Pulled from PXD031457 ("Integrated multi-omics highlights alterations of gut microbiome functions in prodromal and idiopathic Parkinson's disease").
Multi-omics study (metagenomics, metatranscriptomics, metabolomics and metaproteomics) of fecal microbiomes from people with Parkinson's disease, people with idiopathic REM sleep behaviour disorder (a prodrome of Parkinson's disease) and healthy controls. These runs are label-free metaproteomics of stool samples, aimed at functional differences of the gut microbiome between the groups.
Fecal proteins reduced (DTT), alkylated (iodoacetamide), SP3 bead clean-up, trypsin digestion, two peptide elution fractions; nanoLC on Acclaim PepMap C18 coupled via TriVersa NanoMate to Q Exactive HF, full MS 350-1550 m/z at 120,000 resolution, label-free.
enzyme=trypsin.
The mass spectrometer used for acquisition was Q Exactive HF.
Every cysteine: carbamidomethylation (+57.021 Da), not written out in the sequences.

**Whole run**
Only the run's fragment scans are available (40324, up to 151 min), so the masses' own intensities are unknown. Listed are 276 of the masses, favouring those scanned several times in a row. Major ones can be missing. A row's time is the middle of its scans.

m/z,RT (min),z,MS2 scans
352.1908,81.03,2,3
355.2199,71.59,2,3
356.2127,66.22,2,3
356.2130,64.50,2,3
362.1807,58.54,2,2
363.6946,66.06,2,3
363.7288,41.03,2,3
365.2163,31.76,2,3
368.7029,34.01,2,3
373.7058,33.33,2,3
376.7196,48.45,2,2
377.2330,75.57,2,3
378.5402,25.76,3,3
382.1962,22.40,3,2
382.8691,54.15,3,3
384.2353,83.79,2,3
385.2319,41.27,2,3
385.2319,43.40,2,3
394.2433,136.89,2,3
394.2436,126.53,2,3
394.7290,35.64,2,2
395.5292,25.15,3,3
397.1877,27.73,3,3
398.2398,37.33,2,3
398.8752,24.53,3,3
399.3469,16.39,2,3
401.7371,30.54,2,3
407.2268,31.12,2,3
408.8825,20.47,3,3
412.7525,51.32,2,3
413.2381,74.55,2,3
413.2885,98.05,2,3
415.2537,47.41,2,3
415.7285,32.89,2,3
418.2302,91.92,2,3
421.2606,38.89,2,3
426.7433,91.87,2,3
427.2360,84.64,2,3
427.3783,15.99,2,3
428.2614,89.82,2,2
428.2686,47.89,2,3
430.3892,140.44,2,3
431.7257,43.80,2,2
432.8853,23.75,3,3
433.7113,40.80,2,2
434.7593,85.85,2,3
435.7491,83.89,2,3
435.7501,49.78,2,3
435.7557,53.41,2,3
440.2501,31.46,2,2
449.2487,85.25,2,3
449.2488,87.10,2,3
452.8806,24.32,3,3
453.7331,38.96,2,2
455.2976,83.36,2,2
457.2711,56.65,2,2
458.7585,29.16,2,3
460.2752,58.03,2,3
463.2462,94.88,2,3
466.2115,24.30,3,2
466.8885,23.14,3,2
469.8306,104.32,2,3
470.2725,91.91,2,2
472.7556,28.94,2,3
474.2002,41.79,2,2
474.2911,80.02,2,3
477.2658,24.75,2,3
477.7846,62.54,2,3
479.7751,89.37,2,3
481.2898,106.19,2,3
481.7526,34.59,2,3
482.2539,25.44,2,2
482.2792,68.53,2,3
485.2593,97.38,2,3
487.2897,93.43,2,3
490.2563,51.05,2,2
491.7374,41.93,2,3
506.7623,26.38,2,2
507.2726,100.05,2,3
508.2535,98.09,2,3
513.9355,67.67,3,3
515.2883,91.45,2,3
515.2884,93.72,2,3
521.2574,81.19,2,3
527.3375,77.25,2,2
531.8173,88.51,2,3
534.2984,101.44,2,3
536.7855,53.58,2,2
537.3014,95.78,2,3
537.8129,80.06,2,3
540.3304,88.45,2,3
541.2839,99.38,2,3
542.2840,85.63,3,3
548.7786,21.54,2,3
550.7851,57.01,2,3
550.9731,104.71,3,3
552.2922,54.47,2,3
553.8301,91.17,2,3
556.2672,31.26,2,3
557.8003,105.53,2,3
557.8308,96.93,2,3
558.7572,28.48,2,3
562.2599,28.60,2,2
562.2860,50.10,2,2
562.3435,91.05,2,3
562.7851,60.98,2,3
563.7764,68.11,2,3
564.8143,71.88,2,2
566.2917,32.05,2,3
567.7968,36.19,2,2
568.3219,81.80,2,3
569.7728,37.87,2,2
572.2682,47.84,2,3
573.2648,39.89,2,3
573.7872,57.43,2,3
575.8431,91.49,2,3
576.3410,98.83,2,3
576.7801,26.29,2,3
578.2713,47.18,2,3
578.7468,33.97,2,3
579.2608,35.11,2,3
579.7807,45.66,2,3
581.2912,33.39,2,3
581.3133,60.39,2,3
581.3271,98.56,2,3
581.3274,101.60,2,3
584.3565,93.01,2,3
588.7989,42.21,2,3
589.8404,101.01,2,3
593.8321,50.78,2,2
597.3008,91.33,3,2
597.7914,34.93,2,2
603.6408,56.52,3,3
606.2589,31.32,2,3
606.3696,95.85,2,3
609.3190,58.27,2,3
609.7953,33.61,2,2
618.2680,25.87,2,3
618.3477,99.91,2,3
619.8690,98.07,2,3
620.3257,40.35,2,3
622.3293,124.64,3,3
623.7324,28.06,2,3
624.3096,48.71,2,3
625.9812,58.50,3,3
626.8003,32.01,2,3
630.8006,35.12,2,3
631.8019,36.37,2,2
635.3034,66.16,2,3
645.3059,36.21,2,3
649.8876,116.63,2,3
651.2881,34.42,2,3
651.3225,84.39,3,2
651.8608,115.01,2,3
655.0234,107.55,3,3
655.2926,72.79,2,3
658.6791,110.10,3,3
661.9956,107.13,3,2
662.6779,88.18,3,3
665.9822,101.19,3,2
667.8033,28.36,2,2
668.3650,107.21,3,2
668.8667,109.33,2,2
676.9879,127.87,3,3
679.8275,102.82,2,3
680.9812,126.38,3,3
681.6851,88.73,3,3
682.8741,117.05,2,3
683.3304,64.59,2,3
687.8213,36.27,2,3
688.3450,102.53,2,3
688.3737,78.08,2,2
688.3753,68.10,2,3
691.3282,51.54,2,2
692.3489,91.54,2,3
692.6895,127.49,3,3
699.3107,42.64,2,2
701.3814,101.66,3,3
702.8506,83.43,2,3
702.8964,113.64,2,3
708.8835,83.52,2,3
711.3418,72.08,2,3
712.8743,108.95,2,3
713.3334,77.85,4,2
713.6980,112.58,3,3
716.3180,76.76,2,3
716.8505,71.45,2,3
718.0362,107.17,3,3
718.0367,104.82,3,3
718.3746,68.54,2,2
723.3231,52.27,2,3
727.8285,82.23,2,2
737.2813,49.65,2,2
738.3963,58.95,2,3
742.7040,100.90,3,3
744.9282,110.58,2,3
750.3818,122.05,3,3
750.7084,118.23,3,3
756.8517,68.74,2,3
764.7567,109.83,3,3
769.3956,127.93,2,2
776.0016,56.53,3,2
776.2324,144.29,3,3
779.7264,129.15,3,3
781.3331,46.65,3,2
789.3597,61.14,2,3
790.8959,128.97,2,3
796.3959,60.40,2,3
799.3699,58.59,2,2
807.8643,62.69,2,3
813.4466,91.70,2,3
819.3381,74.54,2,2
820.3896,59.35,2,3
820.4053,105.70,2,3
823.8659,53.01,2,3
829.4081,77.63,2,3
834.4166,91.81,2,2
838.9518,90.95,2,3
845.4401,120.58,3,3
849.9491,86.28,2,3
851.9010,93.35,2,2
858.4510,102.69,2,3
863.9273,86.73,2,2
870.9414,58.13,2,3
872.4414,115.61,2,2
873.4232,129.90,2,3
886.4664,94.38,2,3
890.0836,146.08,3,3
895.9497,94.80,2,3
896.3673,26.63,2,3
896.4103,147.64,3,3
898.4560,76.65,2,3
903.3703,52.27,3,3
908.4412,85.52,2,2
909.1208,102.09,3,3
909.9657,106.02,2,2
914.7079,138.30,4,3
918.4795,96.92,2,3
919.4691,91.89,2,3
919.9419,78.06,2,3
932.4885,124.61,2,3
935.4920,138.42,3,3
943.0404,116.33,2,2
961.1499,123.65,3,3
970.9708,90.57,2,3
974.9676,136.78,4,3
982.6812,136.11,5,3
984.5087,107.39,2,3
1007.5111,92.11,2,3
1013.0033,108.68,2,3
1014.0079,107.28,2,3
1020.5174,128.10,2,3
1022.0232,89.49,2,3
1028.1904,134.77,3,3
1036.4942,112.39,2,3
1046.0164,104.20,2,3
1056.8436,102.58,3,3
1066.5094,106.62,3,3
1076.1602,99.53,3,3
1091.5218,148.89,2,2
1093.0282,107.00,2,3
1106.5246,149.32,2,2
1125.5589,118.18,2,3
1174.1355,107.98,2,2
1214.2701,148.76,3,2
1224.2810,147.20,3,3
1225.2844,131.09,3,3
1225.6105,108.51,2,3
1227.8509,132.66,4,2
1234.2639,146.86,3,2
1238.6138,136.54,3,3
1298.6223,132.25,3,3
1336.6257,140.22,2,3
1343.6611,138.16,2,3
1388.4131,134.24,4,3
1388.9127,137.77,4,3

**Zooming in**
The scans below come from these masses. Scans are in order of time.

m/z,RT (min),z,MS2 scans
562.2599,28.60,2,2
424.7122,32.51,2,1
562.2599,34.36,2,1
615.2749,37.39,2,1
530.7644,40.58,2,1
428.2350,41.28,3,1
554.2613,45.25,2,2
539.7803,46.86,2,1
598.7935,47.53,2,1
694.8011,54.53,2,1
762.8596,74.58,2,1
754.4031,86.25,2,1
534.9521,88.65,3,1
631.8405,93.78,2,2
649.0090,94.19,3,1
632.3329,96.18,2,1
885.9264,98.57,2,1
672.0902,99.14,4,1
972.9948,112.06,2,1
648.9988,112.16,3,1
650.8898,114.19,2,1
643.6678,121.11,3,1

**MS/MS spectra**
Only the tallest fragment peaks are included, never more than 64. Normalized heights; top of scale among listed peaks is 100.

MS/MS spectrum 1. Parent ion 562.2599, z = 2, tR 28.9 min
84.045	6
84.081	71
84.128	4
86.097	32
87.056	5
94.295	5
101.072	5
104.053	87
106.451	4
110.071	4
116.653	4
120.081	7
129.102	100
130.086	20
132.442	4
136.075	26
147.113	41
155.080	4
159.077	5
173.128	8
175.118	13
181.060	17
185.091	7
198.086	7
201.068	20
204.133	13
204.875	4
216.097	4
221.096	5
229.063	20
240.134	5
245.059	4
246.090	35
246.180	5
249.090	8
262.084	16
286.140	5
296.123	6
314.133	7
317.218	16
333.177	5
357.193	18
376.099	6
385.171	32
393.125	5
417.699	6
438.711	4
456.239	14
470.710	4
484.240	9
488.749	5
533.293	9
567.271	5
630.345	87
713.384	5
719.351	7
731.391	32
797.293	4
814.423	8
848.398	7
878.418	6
Annotated peaks: 147.113 [y_1 +K] | 246.180 [y_2 +V] | 317.218 [y_3 +A] | 533.293 [y_5 +SE] | 630.345 [y_6 +P] | 731.391 [y_7 +T] | 878.418 [y_8 +M[+15.9949]] | 246.090 [b_2 +MN] | 393.125 [b_3 +M[+15.9949]] | 129.102 [y_1-H2O] | 130.086 [y_1-NH3] | 713.384 [y_7-H2O] | 357.193 [y_7-H2O++] | 814.423 [y_8-CH4SO] | 229.063 [b_2-NH3] | 376.099 [b_3-NH3] | 185.091 [int(PS)] | 221.096 [int(M[+15.9949]T-CO)] | 249.090 [int(M[+15.9949]T)] | 262.084 [int(NM[+15.9949])] | 286.140 [int(TPS)] | 296.123 [int(PSE-H2O)] | 314.133 [int(PSE)] | 385.171 [int(PSEA)] | 484.240 [int(PSEAV)] | 84.045 [immonium E-H2O] | 84.081 [immonium K-NH3] | 87.056 [immonium N] | 104.053 [immonium M]
Ranking:
1. MNM[+15.9949]TPSEAVK: 0.95

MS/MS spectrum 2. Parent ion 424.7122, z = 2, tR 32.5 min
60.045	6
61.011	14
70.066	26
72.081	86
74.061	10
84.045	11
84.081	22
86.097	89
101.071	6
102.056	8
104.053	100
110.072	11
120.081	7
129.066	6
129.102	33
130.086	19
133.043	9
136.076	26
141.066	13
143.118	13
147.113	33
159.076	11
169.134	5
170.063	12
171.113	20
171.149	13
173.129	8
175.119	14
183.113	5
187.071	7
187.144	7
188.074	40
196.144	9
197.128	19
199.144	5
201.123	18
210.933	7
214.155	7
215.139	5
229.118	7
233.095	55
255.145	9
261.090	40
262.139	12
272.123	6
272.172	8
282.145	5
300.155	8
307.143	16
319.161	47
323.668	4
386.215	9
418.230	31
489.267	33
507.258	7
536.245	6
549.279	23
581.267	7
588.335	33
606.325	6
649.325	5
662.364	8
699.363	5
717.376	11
Annotated peaks: 147.113 [y_1 +K] | 262.139 [y_2 +D] | 319.161 [y_3 +G] | 418.230 [y_4 +V] | 489.267 [y_5 +A] | 588.335 [y_6 +V] | 717.376 [y_7 +E] | 261.090 [b_2 +ME] | 129.102 [y_1-H2O] | 130.086 [y_1-NH3] | 699.363 [y_7-H2O] | 233.095 [a_2] | 143.118 [int(VA-CO)] | 171.113 [int(VA)] | 201.123 [int(EV-CO)] | 229.118 [int(EV)] | 272.123 [int(VGD)] | 282.145 [int(EVA-H2O)] | 300.155 [int(EVA)] | 72.081 [immonium V] | 84.045 [immonium E-H2O] | 84.081 [immonium K-NH3] | 102.056 [immonium E] | 104.053 [immonium M]
Ranking:
1. MEVAVGDK: 0.99

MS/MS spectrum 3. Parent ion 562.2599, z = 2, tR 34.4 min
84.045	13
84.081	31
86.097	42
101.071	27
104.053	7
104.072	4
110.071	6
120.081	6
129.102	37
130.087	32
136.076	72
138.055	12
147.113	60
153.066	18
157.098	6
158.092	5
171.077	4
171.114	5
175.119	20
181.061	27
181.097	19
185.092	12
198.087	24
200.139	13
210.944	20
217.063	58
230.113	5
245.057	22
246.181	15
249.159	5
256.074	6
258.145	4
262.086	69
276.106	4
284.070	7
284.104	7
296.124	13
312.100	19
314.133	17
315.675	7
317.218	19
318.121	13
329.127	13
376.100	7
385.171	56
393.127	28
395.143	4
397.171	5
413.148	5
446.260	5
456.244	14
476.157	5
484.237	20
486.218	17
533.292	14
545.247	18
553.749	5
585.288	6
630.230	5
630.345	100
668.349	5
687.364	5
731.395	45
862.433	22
The same precursor as scan 1, but 6 min later. A modification may sit on another residue here, which would move the fragments between the two sites. Recurring here: that scan's b_3, y_1, y_2, y_3, y_5, y_6 and y_7.
Annotated peaks: 147.113 [y_1 +K] | 246.181 [y_2 +V] | 317.218 [y_3 +A] | 446.260 [y_4 +E] | 533.292 [y_5 +S] | 630.345 [y_6 +P] | 315.675 [y_6++] | 731.395 [y_7 +T] | 862.433 [y_8 +M] | 262.086 [b_2 +M[+15.9949]N] | 393.127 [b_3 +M] | 129.102 [y_1-H2O] | 130.087 [y_1-NH3] | 258.145 [y_5-H2O++] | 198.087 [b_2-CH4SO] | 245.057 [b_2-NH3] | 329.127 [b_3-CH4SO] | 376.100 [b_3-NH3] | 553.749 [precursor-NH3++] | 296.124 [int(PSE-H2O)] | 314.133 [int(PSE)] | 385.171 [int(PSEA)] | 484.237 [int(PSEAV)] | 84.045 [immonium E-H2O] | 84.081 [immonium K-NH3] | 104.053 [immonium M]
Ranking:
1. M[+15.9949]NMTPSEAVK: 0.99

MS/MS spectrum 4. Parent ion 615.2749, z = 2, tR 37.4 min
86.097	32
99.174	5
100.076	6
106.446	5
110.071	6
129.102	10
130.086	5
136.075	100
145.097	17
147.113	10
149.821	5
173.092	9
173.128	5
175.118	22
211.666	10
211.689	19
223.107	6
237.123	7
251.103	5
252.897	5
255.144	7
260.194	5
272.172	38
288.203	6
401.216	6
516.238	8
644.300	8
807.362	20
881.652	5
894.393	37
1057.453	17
Annotated peaks: 175.118 [y_1 +R] | 272.172 [y_2 +P] | 401.216 [y_3 +E] | 516.238 [y_4 +D] | 644.300 [y_5 +Q] | 807.362 [y_6 +Y] | 894.393 [y_7 +S] | 1057.453 [y_8 +Y] | 173.092 [b_2 +AT] | 255.144 [y_2-NH3] | 145.097 [a_2] | 223.107 [int(YS-CO)] | 251.103 [int(YS)] | 136.075 [immonium Y]
Ranking:
1. ATYSYQDEPR: 0.99

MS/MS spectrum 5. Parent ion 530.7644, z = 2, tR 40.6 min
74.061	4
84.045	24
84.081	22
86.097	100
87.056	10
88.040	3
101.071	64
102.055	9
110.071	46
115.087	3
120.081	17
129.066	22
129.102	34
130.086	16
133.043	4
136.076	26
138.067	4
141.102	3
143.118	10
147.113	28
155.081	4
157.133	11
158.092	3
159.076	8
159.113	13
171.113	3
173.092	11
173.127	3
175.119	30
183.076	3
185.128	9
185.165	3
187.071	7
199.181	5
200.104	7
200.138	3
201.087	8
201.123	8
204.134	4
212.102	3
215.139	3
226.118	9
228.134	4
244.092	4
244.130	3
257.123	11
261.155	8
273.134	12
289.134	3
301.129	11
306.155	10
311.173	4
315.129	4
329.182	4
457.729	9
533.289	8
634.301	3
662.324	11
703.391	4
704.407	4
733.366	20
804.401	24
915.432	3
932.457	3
Annotated peaks: 175.119 [y_1 +R] | 306.155 [y_2 +M] | 533.289 [y_4 +NI] | 662.324 [y_5 +E] | 733.366 [y_6 +A] | 804.401 [y_7 +A] | 932.457 [y_8 +Q] | 129.066 [b_2 +GA] | 257.123 [b_3 +Q] | 158.092 [y_1-NH3] | 289.134 [y_2-NH3] | 915.432 [y_8-NH3] | 457.729 [y_8-H2O++] | 101.071 [a_2] | 173.092 [int(AE-CO)] | 183.076 [int(AE-H2O)] | 200.104 [int(AQ)] | 200.138 [int(NI-CO)] | 201.087 [int(AE)] | 228.134 [int(NI)] | 244.092 [int(EN)] | 315.129 [int(AEN)] | 84.045 [immonium E-H2O] | 86.097 [immonium L/I] | 87.056 [immonium N] | 102.055 [immonium E]
Ranking:
1. GAQAAENIMR: 0.98

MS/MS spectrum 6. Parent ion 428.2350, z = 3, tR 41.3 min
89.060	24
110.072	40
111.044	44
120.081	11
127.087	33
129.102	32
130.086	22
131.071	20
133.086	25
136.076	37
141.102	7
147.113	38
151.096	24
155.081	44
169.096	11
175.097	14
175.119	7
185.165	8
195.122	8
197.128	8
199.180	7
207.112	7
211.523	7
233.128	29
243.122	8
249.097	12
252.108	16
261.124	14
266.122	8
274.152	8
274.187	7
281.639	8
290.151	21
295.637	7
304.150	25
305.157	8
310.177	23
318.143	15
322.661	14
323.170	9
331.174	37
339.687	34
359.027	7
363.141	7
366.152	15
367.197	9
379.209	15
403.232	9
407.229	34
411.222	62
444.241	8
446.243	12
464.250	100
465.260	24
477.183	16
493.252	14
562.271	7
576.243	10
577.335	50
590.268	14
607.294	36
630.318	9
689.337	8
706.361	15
Annotated peaks: 147.113 [y_1 +K] | 310.177 [y_2 +Y] | 407.229 [y_3 +P] | 464.250 [y_4 +G] | 577.335 [y_5 +I] | 379.209 [b_3 +IQH] | 493.252 [b_4 +N] | 607.294 [b_5 +N] | 304.150 [b_5++] | 706.361 [b_6 +V] | 129.102 [y_1-H2O] | 130.086 [y_1-NH3] | 446.243 [y_4-H2O] | 590.268 [b_5-NH3] | 295.637 [b_5-NH3++] | 689.337 [b_6-NH3] | 465.260 [a_4] | 318.143 [int(GPY)] | 366.152 [int(HNN)] | 110.072 [immonium H] | 136.076 [immonium Y]
Ranking:
1. IQHNNVIGPYK: 0.99

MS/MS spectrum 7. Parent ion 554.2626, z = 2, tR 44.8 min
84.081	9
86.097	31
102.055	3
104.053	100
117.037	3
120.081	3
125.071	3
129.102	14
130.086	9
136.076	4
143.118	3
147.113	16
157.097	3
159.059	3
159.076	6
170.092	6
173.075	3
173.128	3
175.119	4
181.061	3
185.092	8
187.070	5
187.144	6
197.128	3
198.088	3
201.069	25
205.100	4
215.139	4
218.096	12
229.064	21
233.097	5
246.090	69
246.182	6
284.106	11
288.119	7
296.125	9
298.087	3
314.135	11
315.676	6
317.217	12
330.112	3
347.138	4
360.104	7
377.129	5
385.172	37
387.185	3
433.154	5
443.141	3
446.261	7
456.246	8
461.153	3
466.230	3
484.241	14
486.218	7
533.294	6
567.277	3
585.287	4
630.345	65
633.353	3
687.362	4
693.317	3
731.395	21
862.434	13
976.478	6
Compared with scan 1, the neutral mass is about 15.99 Da lighter. Shared peaks include scan 1's b_2, y_1, y_2, y_3, y_5, y_6 and y_7. Moved by the same mass: scan 1's b_3 to 377.129, y_8 to 862.434.
Annotated peaks: 147.113 [y_1 +K] | 246.182 [y_2 +V] | 317.217 [y_3 +A] | 446.261 [y_4 +E] | 533.294 [y_5 +S] | 630.345 [y_6 +P] | 315.676 [y_6++] | 731.395 [y_7 +T] | 862.434 [y_8 +M] | 976.478 [y_9 +N] | 246.090 [b_2 +MN] | 377.129 [b_3 +M] | 129.102 [y_1-H2O] | 130.086 [y_1-NH3] | 229.064 [b_2-NH3] | 360.104 [b_3-NH3] | 461.153 [b_4-NH3] | 218.096 [a_2] | 157.097 [int(PS-CO)] | 185.092 [int(PS)] | 205.100 [int(MT-CO)] | 233.097 [int(MT)] | 288.119 [int(SEA)] | 296.125 [int(PSE-H2O)] | 314.135 [int(PSE)] | 347.138 [int(NMT)] | 385.172 [int(PSEA)] | 387.185 [int(SEAV)] | 484.241 [int(PSEAV)] | 84.081 [immonium K-NH3] | 102.055 [immonium E] | 104.053 [immonium M]
Ranking:
1. MNMTPSEAVK: 0.99

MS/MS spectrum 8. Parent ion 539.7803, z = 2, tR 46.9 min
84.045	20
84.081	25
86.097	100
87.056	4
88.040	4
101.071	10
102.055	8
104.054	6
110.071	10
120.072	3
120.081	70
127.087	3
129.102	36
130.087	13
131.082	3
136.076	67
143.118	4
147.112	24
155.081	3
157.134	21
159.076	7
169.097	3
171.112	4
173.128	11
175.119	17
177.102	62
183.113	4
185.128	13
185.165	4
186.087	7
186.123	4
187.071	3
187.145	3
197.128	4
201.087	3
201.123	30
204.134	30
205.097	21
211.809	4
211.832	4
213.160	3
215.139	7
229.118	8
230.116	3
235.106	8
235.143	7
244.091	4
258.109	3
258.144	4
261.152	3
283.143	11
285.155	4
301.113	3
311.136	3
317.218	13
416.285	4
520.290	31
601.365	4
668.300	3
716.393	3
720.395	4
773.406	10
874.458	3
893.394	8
Annotated peaks: 147.112 [y_1 +K] | 204.134 [y_2 +G] | 317.218 [y_3 +I] | 416.285 [y_4 +V] | 601.365 [y_6 +GQ] | 716.393 [y_7 +D] | 773.406 [y_8 +G] | 874.458 [y_9 +T] | 205.097 [b_2 +GF] | 129.102 [y_1-H2O] | 130.087 [y_1-NH3] | 186.123 [y_2-H2O] | 177.102 [a_2] | 131.082 [int(TG-CO)] | 143.118 [int(IG-CO)] | 159.076 [int(TG)] | 171.112 [int(IG)] | 185.165 [int(VI-CO)] | 186.087 [int(GQ)] | 213.160 [int(VI)] | 285.155 [int(GQV)] | 301.113 [int(DGQ)] | 84.045 [immonium Q-NH3] | 84.081 [immonium K-NH3] | 86.097 [immonium L/I] | 88.040 [immonium D] | 101.071 [immonium Q] | 120.081 [immonium F]
Ranking:
1. GFTGDGQVIGK: 0.99

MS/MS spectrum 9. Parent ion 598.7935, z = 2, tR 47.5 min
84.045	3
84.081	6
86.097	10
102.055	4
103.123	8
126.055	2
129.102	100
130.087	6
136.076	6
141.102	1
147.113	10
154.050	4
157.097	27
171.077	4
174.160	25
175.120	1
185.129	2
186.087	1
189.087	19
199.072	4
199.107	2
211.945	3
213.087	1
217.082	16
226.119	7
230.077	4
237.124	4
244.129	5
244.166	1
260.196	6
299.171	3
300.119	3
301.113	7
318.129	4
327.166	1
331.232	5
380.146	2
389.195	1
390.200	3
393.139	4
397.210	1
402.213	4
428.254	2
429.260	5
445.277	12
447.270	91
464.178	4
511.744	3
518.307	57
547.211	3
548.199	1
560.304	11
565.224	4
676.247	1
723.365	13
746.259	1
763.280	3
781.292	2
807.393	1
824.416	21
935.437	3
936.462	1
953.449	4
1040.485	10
Annotated peaks: 147.113 [y_1 +K] | 260.196 [y_2 +L] | 331.232 [y_3 +A] | 445.277 [y_4 +N] | 560.304 [y_5 +D] | 723.365 [y_6 +Y] | 824.416 [y_7 +T] | 953.449 [y_8 +E] | 1040.485 [y_9 +S] | 157.097 [b_2 +GV] | 244.129 [b_3 +S] | 130.087 [y_1-NH3] | 428.254 [y_4-NH3] | 807.393 [y_7-NH3] | 935.437 [y_8-H2O] | 511.744 [y_9-H2O++] | 226.119 [b_3-H2O] | 129.102 [a_2] | 185.129 [int(AL)] | 186.087 [int(NA)] | 189.087 [int(SE-CO)] | 199.072 [int(SE-H2O)] | 217.082 [int(SE)] | 230.077 [int(DN)] | 299.171 [int(NAL)] | 300.119 [int(SET-H2O)] | 301.113 [int(DNA)] | 318.129 [int(SET)] | 380.146 [int(TYD)] | 393.139 [int(YDN)] | 464.178 [int(YDNA)] | 84.045 [immonium E-H2O] | 84.081 [immonium K-NH3] | 86.097 [immonium L/I] | 102.055 [immonium E] | 136.076 [immonium Y]
Ranking:
1. GVSETYDNALK: 0.99

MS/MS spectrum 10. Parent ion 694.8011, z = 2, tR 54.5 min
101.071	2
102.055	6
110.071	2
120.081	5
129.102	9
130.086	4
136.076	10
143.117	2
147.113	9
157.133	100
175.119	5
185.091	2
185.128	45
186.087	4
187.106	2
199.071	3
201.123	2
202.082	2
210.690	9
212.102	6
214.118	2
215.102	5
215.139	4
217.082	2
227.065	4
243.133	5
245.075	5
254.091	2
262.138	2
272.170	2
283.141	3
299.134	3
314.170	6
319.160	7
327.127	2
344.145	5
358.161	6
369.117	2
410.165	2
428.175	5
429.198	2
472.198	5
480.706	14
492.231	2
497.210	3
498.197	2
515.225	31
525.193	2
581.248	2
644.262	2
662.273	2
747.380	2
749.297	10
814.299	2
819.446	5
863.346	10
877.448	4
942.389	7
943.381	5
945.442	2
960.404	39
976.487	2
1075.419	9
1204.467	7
Annotated peaks: 147.113 [y_1 +K] | 262.138 [y_2 +D] | 319.160 [y_3 +G] | 749.297 [y_6 +S[+27.9949]EW] | 863.346 [y_7 +N] | 960.404 [y_8 +P] | 480.706 [y_8++] | 1075.419 [y_9 +D] | 1204.467 [y_10 +E] | 185.128 [b_2 +AL] | 314.170 [b_3 +E] | 429.198 [b_4 +D] | 129.102 [y_1-H2O] | 130.086 [y_1-NH3] | 942.389 [y_8-H2O] | 943.381 [y_8-NH3] | 472.198 [y_8-NH3++] | 157.133 [a_2] | 212.102 [int(PN)] | 215.139 [int(LE-CO)] | 217.082 [int(ED-CO)] | 227.065 [int(ED-H2O)] | 243.133 [int(LE)] | 245.075 [int(ED)] | 327.127 [int(DPN)] | 358.161 [int(LED)] | 102.055 [immonium E]
Ranking:
1. ALEDPNS[+27.9949]EWGDK: 0.25

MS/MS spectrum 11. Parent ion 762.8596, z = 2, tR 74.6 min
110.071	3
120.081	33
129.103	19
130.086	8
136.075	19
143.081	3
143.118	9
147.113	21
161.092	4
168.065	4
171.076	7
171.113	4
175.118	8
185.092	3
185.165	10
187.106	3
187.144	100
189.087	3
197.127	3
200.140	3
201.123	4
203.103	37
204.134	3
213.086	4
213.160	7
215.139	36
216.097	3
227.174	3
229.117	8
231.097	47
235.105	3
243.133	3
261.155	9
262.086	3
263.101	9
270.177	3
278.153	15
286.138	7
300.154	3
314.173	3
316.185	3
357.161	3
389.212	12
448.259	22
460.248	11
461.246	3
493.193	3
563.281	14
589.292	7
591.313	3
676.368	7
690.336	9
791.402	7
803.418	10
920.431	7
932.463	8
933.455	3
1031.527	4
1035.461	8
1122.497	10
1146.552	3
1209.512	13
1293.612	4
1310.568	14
Annotated peaks: 147.113 [y_1 +K] | 278.153 [y_2 +M] | 448.259 [y_4 +GL] | 563.281 [y_5 +D] | 676.368 [y_6 +I] | 791.402 [y_7 +D] | 920.431 [y_8 +E] | 1035.461 [y_9 +D] | 1122.497 [y_10 +S] | 1209.512 [y_11 +S] | 1310.568 [y_12 +T] | 215.139 [b_2 +TL] | 316.185 [b_3 +T] | 129.103 [y_1-H2O] | 130.086 [y_1-NH3] | 197.127 [b_2-H2O] | 187.144 [a_2] | 143.118 [int(GL-CO)] | 161.092 [int(TS-CO)] | 171.076 [int(TS-H2O)] | 171.113 [int(GL)] | 189.087 [int(TS)] | 201.123 [int(DI-CO)] | 229.117 [int(DI)] | 286.138 [int(IDG)]
Ranking:
1. TLTSSDEDIDGLMK: 0.99

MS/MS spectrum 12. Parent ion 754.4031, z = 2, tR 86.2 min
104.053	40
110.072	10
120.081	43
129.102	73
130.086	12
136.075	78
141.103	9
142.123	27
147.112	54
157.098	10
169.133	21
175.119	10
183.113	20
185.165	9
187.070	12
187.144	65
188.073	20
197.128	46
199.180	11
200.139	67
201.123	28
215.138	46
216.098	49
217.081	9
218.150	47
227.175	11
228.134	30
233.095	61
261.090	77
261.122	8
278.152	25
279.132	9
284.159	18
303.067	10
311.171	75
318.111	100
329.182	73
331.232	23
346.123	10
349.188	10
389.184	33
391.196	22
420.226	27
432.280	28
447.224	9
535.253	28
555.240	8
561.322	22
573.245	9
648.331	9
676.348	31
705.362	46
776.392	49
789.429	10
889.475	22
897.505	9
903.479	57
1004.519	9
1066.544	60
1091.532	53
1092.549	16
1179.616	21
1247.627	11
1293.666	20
Annotated peaks: 147.112 [y_1 +K] | 218.150 [y_2 +A] | 331.232 [y_3 +I] | 432.280 [y_4 +T] | 561.322 [y_5 +E] | 676.348 [y_6 +D] | 789.429 [y_7 +L] | 903.479 [y_8 +N] | 1066.544 [y_9 +Y] | 1179.616 [y_10 +L] | 1293.666 [y_11 +N] | 215.138 [b_2 +IT] | 329.182 [b_3 +N] | 129.102 [y_1-H2O] | 130.086 [y_1-NH3] | 200.139 [y_2-H2O] | 201.123 [y_2-NH3] | 197.128 [b_2-H2O] | 311.171 [b_3-H2O] | 187.144 [a_2] | 216.098 [int(TN)] | 228.134 [int(NL)] | 346.123 [int(DET)] | 391.196 [int(NLY)] | 136.075 [immonium Y]
Ranking:
1. ITNLYNLDETIAK: 0.99
Apparently also in the isolation window: MEGVSDIAGIDAAMK/2 at m/z 754.36, with 261.090 [b_2] | 278.152 [y_2] | 318.111 [b_3] | 349.188 [y_3] | 420.226 [y_4] | 535.253 [y_5] | 648.331 [y_6] | 705.362 [y_7] | 776.392 [y_8] | 889.475 [y_9] | 1091.532 [y_11] | 1247.627 [y_13]

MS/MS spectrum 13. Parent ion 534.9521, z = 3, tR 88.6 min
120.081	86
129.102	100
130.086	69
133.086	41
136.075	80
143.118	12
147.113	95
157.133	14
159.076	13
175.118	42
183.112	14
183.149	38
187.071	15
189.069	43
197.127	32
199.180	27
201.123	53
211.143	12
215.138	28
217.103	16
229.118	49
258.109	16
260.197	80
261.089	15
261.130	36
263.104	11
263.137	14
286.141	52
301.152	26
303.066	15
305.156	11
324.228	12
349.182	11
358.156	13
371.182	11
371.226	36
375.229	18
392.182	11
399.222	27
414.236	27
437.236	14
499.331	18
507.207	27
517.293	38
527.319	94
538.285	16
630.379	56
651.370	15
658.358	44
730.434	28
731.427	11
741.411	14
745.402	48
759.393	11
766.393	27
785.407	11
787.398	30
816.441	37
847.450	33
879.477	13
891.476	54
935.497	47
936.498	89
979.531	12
Annotated peaks: 147.113 [y_1 +K] | 260.197 [y_2 +I] | 517.293 [y_4 +EQ] | 630.379 [y_5 +L] | 745.402 [y_6 +D] | 816.441 [y_7 +A] | 301.152 [b_3 +KGD] | 414.236 [b_4 +L] | 527.319 [b_5 +L] | 658.358 [b_6 +M] | 787.398 [b_7 +E] | 129.102 [y_1-H2O] | 130.086 [y_1-NH3] | 371.226 [y_3-NH3] | 499.331 [a_5] | 286.141 [int(GDL)] | 358.156 [int(DLE)] | 399.222 [int(GDLL)]
Ranking:
1. KGDLLMEADLEQIK: 0.99

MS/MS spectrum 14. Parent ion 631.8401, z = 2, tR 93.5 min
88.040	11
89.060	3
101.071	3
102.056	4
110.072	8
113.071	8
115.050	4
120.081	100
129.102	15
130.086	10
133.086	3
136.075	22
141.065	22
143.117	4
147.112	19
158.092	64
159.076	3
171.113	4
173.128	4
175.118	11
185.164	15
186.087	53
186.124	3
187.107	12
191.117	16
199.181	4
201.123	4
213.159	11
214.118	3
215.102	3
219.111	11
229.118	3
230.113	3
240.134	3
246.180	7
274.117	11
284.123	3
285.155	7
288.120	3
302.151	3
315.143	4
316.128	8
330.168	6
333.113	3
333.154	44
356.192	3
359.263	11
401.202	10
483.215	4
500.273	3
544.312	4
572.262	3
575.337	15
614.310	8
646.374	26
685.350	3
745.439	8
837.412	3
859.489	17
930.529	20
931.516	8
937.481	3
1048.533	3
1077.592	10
Annotated peaks: 147.112 [y_1 +K] | 246.180 [y_2 +V] | 359.263 [y_3 +L] | 575.337 [y_5 +SE] | 646.374 [y_6 +A] | 745.439 [y_7 +V] | 859.489 [y_8 +N] | 930.529 [y_9 +A] | 1077.592 [y_10 +F] | 186.087 [b_2 +NA] | 333.154 [b_3 +F] | 129.102 [y_1-H2O] | 130.086 [y_1-NH3] | 315.143 [b_3-H2O] | 316.128 [b_3-NH3] | 158.092 [a_2] | 141.065 [int(AS-H2O)] | 143.117 [int(VA-CO)] | 159.076 [int(AS)] | 171.113 [int(VA)] | 185.164 [int(LV-CO)] | 186.124 [int(NV-CO)] | 191.117 [int(AF-CO)] | 213.159 [int(LV)] | 214.118 [int(NV)] | 219.111 [int(AF)] | 285.155 [int(ANV)] | 288.120 [int(ASE)] | 330.168 [int(SEL)] | 356.192 [int(ANVA)] | 401.202 [int(ASEL)] | 102.056 [immonium E] | 120.081 [immonium F] | 931.516 [y_9 13C]
Ranking:
1. NAFANVASELVK: 0.99

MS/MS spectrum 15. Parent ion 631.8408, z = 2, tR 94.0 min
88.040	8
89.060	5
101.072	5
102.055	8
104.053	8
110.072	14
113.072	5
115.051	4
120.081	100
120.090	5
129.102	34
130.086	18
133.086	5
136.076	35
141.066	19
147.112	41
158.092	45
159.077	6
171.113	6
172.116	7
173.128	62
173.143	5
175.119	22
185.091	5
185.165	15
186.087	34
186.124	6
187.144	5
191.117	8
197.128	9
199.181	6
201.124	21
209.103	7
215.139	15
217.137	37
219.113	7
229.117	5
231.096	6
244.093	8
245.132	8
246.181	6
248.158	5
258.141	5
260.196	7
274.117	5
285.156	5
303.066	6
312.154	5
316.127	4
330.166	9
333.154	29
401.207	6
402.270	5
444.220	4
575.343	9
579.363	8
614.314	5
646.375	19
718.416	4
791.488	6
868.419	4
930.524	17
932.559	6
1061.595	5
The same precursor as scan 14. The peaks in common include scan 14's b_2, b_3, y_1, y_2, y_5, y_6 and y_9.
Annotated peaks: 147.112 [y_1 +K] | 246.181 [y_2 +V] | 575.343 [y_5 +SEL] | 646.375 [y_6 +A] | 930.524 [y_9 +ANV] | 186.087 [b_2 +NA] | 333.154 [b_3 +F] | 129.102 [y_1-H2O] | 130.086 [y_1-NH3] | 316.127 [b_3-NH3] | 158.092 [a_2] | 258.141 [int(VAS)] | 285.156 [int(ANV)] | 312.154 [int(SEL-H2O)] | 330.166 [int(SEL)] | 401.207 [int(ASEL)] | 102.055 [immonium E] | 120.081 [immonium F]
Ranking:
1. NAFANVASELVK: 0.99

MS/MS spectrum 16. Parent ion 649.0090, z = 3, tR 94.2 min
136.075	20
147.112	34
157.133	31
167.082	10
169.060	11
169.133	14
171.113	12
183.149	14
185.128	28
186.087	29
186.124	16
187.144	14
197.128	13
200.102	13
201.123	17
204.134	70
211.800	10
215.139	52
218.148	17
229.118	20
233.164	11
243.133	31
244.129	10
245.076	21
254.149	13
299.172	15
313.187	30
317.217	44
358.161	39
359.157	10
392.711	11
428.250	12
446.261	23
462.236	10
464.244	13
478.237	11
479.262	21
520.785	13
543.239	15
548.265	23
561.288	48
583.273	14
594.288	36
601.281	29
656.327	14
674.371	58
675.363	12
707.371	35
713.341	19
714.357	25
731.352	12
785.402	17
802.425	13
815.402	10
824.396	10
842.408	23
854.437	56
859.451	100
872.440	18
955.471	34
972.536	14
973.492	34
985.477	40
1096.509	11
Annotated peaks: 147.112 [y_1 +K] | 204.134 [y_2 +G] | 317.217 [y_3 +I] | 446.261 [y_4 +E] | 561.288 [y_5 +D] | 674.371 [y_6 +L] | 802.425 [y_7 +Q] | 859.451 [y_8 +G] | 972.536 [y_9 +L] | 243.133 [b_2 +LE] | 358.161 [b_3 +D] | 601.281 [b_5 +KD] | 714.357 [b_6 +I] | 872.440 [b_8 +TG] | 973.492 [b_9 +T] | 186.124 [y_2-H2O] | 428.250 [y_4-H2O] | 785.402 [y_7-NH3] | 392.711 [y_7-H2O++] | 583.273 [b_5-H2O] | 955.471 [b_9-H2O] | 478.237 [b_9-H2O++] | 215.139 [a_2] | 171.113 [int(LG)] | 186.087 [int(GQ)] | 201.123 [int(DI-CO)] | 229.118 [int(DI)] | 244.129 [int(DK)] | 245.076 [int(ED)] | 299.172 [int(LGQ)] | 359.157 [int(DKD)] | 675.363 [y_6 13C]
Ranking:
1. LEDKDITGTLGQLDEIGK: 0.99

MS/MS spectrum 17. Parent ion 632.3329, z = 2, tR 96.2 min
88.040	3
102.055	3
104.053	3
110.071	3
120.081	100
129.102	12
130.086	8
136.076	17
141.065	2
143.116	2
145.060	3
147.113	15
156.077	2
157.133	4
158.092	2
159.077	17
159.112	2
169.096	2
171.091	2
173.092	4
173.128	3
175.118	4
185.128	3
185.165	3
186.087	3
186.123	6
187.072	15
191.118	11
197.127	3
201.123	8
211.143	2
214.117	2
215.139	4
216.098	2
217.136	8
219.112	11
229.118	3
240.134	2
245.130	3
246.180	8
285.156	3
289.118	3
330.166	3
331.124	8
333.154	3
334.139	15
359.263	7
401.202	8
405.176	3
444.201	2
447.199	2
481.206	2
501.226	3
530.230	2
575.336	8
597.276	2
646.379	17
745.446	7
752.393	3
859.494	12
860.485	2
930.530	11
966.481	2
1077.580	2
Compared with scan 15, the neutral mass is about 0.98 Da heavier. Shared peaks include scan 15's y_1, y_2, y_5, y_6 and y_9. Shifted by that mass: scan 15's b_2 to 187.072, b_3 to 334.139.
Annotated peaks: 147.113 [y_1 +K] | 246.180 [y_2 +V] | 359.263 [y_3 +L] | 575.336 [y_5 +SE] | 646.379 [y_6 +A] | 745.446 [y_7 +V] | 859.494 [y_8 +N] | 930.530 [y_9 +A] | 1077.580 [y_10 +F] | 187.072 [b_2 +N[+0.9840]A] | 334.139 [b_3 +F] | 405.176 [b_4 +A] | 129.102 [y_1-H2O] | 130.086 [y_1-NH3] | 88.040 [a_1] | 159.077 [a_2] | 158.092 [int(AN-CO)] | 186.087 [int(AN)] | 186.123 [int(NV-CO)] | 191.118 [int(AF-CO)] | 214.117 [int(NV)] | 219.112 [int(AF)] | 285.156 [int(ANV)] | 330.166 [int(SEL)] | 333.154 [int(FAN)] | 401.202 [int(ASEL)] | 102.055 [immonium E] | 120.081 [immonium F] | 860.485 [y_8 13C]
Ranking:
1. N[+0.9840]AFANVASELVK: 0.99

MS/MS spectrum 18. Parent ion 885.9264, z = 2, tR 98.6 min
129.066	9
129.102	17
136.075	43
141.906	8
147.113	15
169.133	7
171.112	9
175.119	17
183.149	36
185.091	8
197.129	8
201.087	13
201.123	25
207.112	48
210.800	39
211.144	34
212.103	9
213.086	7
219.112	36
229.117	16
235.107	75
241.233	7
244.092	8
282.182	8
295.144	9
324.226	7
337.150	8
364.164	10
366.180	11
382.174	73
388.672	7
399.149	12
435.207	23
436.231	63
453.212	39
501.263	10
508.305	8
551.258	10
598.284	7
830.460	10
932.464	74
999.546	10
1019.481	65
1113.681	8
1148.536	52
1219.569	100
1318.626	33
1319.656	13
Annotated peaks: 175.119 [y_1 +R] | 436.231 [y_3 +NF] | 551.258 [y_4 +D] | 932.464 [y_8] | 1019.481 [y_9 +S] | 1148.536 [y_10 +E] | 1219.569 [y_11 +A] | 1318.626 [y_12 +V] | 235.107 [b_2 +SF] | 382.174 [b_3 +F] | 453.212 [b_4 +A] | 364.164 [b_3-H2O] | 435.207 [b_4-H2O] | 207.112 [a_2] | 171.112 [int(AV)] | 185.091 [int(SP)] | 201.087 [int(AE)] | 201.123 [int(ID-CO)] | 212.103 [int(PN)] | 219.112 [int(FA)] | 229.117 [int(ID)] | 295.144 [int(FF)] | 366.180 [int(FFA)]
Ranking:
1. SFFAVAESPNGIDNFR: 0.99

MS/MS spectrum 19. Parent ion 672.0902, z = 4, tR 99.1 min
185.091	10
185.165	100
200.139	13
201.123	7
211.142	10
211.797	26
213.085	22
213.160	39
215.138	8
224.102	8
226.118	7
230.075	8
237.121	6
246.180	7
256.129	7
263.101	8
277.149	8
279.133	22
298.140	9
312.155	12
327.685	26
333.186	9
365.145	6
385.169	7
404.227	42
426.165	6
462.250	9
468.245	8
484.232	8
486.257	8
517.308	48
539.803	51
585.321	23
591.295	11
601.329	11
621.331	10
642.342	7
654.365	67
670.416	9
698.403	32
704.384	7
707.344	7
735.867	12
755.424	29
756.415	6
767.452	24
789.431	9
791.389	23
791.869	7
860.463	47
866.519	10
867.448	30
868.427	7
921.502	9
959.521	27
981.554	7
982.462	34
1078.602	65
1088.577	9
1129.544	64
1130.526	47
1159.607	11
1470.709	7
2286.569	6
Annotated peaks: 333.186 [y_3 +TGR] | 404.227 [y_4 +A] | 517.308 [y_5 +L] | 654.365 [y_6 +H] | 327.685 [y_6++] | 767.452 [y_7 +I] | 866.519 [y_8 +V] | 981.554 [y_9 +D] | 1078.602 [y_10 +P] | 539.803 [y_10++] | 621.331 [y_11++ +Y] | 486.257 [b_4] | 585.321 [b_5 +V] | 698.403 [b_6 +I] | 755.424 [b_7 +G] | 468.245 [b_4-H2O] | 921.502 [b_9-H2O] | 591.295 [b_11-H2O++] | 670.416 [a_6] | 312.155 [int(PDV)] | 756.415 [b_7 13C]
Ranking:
1. KLEDVIGPSMQ[+0.9840]GGEYPDVIHLATGR as its M+2 isotope: 0.80
2. KLEDVIGPSMQGGEYPDVIHLATGR as its M+3 isotope: 0.05

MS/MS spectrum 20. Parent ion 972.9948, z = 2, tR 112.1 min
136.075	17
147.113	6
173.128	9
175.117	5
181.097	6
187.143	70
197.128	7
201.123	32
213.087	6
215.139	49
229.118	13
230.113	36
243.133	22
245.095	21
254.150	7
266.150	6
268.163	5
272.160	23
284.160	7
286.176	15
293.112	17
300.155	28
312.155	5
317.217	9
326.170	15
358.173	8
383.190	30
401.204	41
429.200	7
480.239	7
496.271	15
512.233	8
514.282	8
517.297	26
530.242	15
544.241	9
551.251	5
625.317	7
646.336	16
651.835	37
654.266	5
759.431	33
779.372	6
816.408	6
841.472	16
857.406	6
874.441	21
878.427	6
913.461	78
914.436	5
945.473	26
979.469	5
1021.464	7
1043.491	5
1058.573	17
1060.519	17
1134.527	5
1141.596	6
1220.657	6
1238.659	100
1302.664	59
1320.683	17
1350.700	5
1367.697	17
Annotated peaks: 147.113 [y_1 +K] | 317.217 [y_3 +GL] | 517.297 [y_5 +AE] | 646.336 [y_6 +E] | 759.431 [y_7 +L] | 874.441 [y_8 +D] | 945.473 [y_9 +A] | 1058.573 [y_10 +L] | 1302.664 [y_12 +PM[+15.9949]] | 651.835 [y_12++] | 215.139 [b_2 +TL] | 286.176 [b_3 +A] | 401.204 [b_4 +D] | 514.282 [b_5 +L] | 1141.596 [y_11-CH4SO] | 1238.659 [y_12-CH4SO] | 1367.697 [y_13-CH4SO] | 913.461 [y_17-H2O++] | 197.128 [b_2-H2O] | 268.163 [b_3-H2O] | 383.190 [b_4-H2O] | 496.271 [b_5-H2O] | 625.317 [b_6-H2O] | 187.143 [a_2] | 201.123 [int(DL-CO)] | 229.118 [int(DL)] | 243.133 [int(LE)] | 245.095 [int(PM[+15.9949])] | 300.155 [int(LAD)] | 429.200 [int(ADLE)] | 544.241 [int(PM[+15.9949]LAD)]
Ranking:
1. TLADLEPM[+15.9949]LADLEAEGLK: 0.99

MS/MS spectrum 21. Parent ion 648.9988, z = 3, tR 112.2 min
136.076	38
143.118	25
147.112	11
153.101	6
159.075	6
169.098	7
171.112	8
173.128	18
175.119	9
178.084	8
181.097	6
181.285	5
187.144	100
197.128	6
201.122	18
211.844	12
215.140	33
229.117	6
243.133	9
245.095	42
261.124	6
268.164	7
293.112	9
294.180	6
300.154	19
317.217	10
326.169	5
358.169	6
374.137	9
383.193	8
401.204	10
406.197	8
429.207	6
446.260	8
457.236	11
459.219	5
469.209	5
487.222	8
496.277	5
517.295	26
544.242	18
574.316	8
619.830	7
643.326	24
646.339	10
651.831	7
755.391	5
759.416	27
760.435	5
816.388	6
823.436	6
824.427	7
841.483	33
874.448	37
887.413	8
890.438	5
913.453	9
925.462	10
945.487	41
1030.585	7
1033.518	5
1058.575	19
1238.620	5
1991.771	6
The same neutral mass as scan 20, at another charge and at about the same time. Recurring here: that scan's y_3, y_5, y_6, y_7, y_8, y_9, y_10 and y_12++.
Annotated peaks: 147.112 [y_1 +K] | 317.217 [y_3 +GL] | 446.260 [y_4 +E] | 517.295 [y_5 +A] | 646.339 [y_6 +E] | 759.416 [y_7 +L] | 874.448 [y_8 +D] | 945.487 [y_9 +A] | 1058.575 [y_10 +L] | 651.831 [y_12++ +PM[+15.9949]] | 215.140 [b_2 +TL] | 401.204 [b_4 +AD] | 643.326 [b_6 +LE] | 887.413 [b_8 +PM[+15.9949]] | 619.830 [y_12-CH4SO++] | 913.453 [y_17-H2O++] | 197.128 [b_2-H2O] | 268.164 [b_3-H2O] | 383.193 [b_4-H2O] | 496.277 [b_5-H2O] | 187.144 [a_2] | 143.118 [int(GL-CO)] | 171.112 [int(GL)] | 201.122 [int(DL-CO)] | 229.117 [int(DL)] | 243.133 [int(LE)] | 245.095 [int(PM[+15.9949])] | 261.124 [int(M[+15.9949]L)] | 300.154 [int(LAD)] | 374.137 [int(EPM[+15.9949])] | 487.222 [int(LEPM[+15.9949])] | 544.242 [int(PM[+15.9949]LAD)]
Ranking:
1. TLADLEPM[+15.9949]LADLEAEGLK: 0.99

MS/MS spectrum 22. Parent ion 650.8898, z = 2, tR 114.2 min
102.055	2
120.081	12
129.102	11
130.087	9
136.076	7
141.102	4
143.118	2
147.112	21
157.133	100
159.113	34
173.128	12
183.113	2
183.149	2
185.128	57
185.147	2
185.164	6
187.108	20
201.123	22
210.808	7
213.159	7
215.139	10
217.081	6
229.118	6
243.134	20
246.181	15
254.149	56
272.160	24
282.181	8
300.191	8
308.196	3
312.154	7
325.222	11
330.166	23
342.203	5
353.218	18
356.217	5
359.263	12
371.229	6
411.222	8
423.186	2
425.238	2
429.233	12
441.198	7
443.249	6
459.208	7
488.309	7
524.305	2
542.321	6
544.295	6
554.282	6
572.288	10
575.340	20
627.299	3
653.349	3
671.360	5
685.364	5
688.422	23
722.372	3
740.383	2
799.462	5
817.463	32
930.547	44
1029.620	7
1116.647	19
Annotated peaks: 147.112 [y_1 +K] | 246.181 [y_2 +V] | 359.263 [y_3 +L] | 488.309 [y_4 +E] | 575.340 [y_5 +S] | 688.422 [y_6 +L] | 817.463 [y_7 +E] | 930.547 [y_8 +L] | 1029.620 [y_9 +V] | 1116.647 [y_10 +S] | 185.128 [b_2 +AL] | 272.160 [b_3 +S] | 371.229 [b_4 +V] | 129.102 [y_1-H2O] | 130.087 [y_1-NH3] | 799.462 [y_7-H2O] | 254.149 [b_3-H2O] | 353.218 [b_4-H2O] | 157.133 [a_2] | 159.113 [int(SV-CO)] | 173.128 [int(LS-CO)] | 183.113 [int(LS-H2O)] | 185.164 [int(VL-CO)] | 187.108 [int(SV)] | 201.123 [int(LS)] | 213.159 [int(VL)] | 215.139 [int(LE-CO)] | 217.081 [int(SE)] | 243.134 [int(LE)] | 282.181 [int(LSV-H2O)] | 300.191 [int(LSV)] | 312.154 [int(ELS-H2O)] | 330.166 [int(ELS)] | 342.203 [int(VLE)] | 356.217 [int(LEL)] | 429.233 [int(SVLE)] | 443.249 [int(LELS)] | 459.208 [int(ELSE)] | 102.055 [immonium E]
Ranking:
1. ALSVLELSELVK: 0.99

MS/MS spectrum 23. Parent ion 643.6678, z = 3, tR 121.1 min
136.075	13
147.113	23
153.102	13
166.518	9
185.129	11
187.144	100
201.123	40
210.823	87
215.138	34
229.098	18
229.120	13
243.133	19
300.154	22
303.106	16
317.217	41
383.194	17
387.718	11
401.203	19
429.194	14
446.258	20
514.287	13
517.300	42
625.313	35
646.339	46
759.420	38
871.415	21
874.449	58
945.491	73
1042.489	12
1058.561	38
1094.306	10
Compared with scan 21, the neutral mass is about 15.99 Da lighter. Recurring here: that scan's y_3, y_4, y_5, y_6, y_7, y_8, y_9 and y_10. Shifted by that mass: scan 21's b_8 to 871.415.
Annotated peaks: 147.113 [y_1 +K] | 317.217 [y_3 +GL] | 446.258 [y_4 +E] | 517.300 [y_5 +A] | 646.339 [y_6 +E] | 759.420 [y_7 +L] | 874.449 [y_8 +D] | 945.491 [y_9 +A] | 1058.561 [y_10 +L] | 215.138 [b_2 +TL] | 401.203 [b_4 +AD] | 514.287 [b_5 +L] | 871.415 [b_8 +EPM] | 383.194 [b_4-H2O] | 625.313 [b_6-H2O] | 187.144 [a_2] | 185.129 [int(LA)] | 201.123 [int(DL-CO)] | 229.098 [int(PM)] | 229.120 [int(DL)] | 243.133 [int(LE)] | 300.154 [int(LAD)] | 429.194 [int(ADLE)]
Ranking:
1. TLADLEPMLADLEAEGLK: 0.99

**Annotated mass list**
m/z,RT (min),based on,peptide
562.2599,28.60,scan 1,MNM[+15.9949]TPSEAVK
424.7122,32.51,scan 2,MEVAVGDK
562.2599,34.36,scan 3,M[+15.9949]NMTPSEAVK
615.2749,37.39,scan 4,ATYSYQDEPR
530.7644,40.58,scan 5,GAQAAENIMR
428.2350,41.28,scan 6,IQHNNVIGPYK
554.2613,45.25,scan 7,MNMTPSEAVK
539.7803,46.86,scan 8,GFTGDGQVIGK
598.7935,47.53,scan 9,GVSETYDNALK
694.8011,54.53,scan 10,ALEDPNS[+27.9949]EWGDK (only a guess)
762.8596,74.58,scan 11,TLTSSDEDIDGLMK
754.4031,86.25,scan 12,ITNLYNLDETIAK
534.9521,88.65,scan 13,KGDLLMEADLEQIK
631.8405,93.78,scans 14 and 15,NAFANVASELVK
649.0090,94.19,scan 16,LEDKDITGTLGQLDEIGK
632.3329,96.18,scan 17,N[+0.9840]AFANVASELVK
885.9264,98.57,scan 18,SFFAVAESPNGIDNFR
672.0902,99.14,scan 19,KLEDVIGPSMQ[+0.9840]GGEYPDVIHLATGR as its M+2 isotope (uncertain)
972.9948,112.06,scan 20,TLADLEPM[+15.9949]LADLEAEGLK
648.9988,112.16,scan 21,TLADLEPM[+15.9949]LADLEAEGLK
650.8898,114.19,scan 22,ALSVLELSELVK
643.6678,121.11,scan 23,TLADLEPMLADLEAEGLK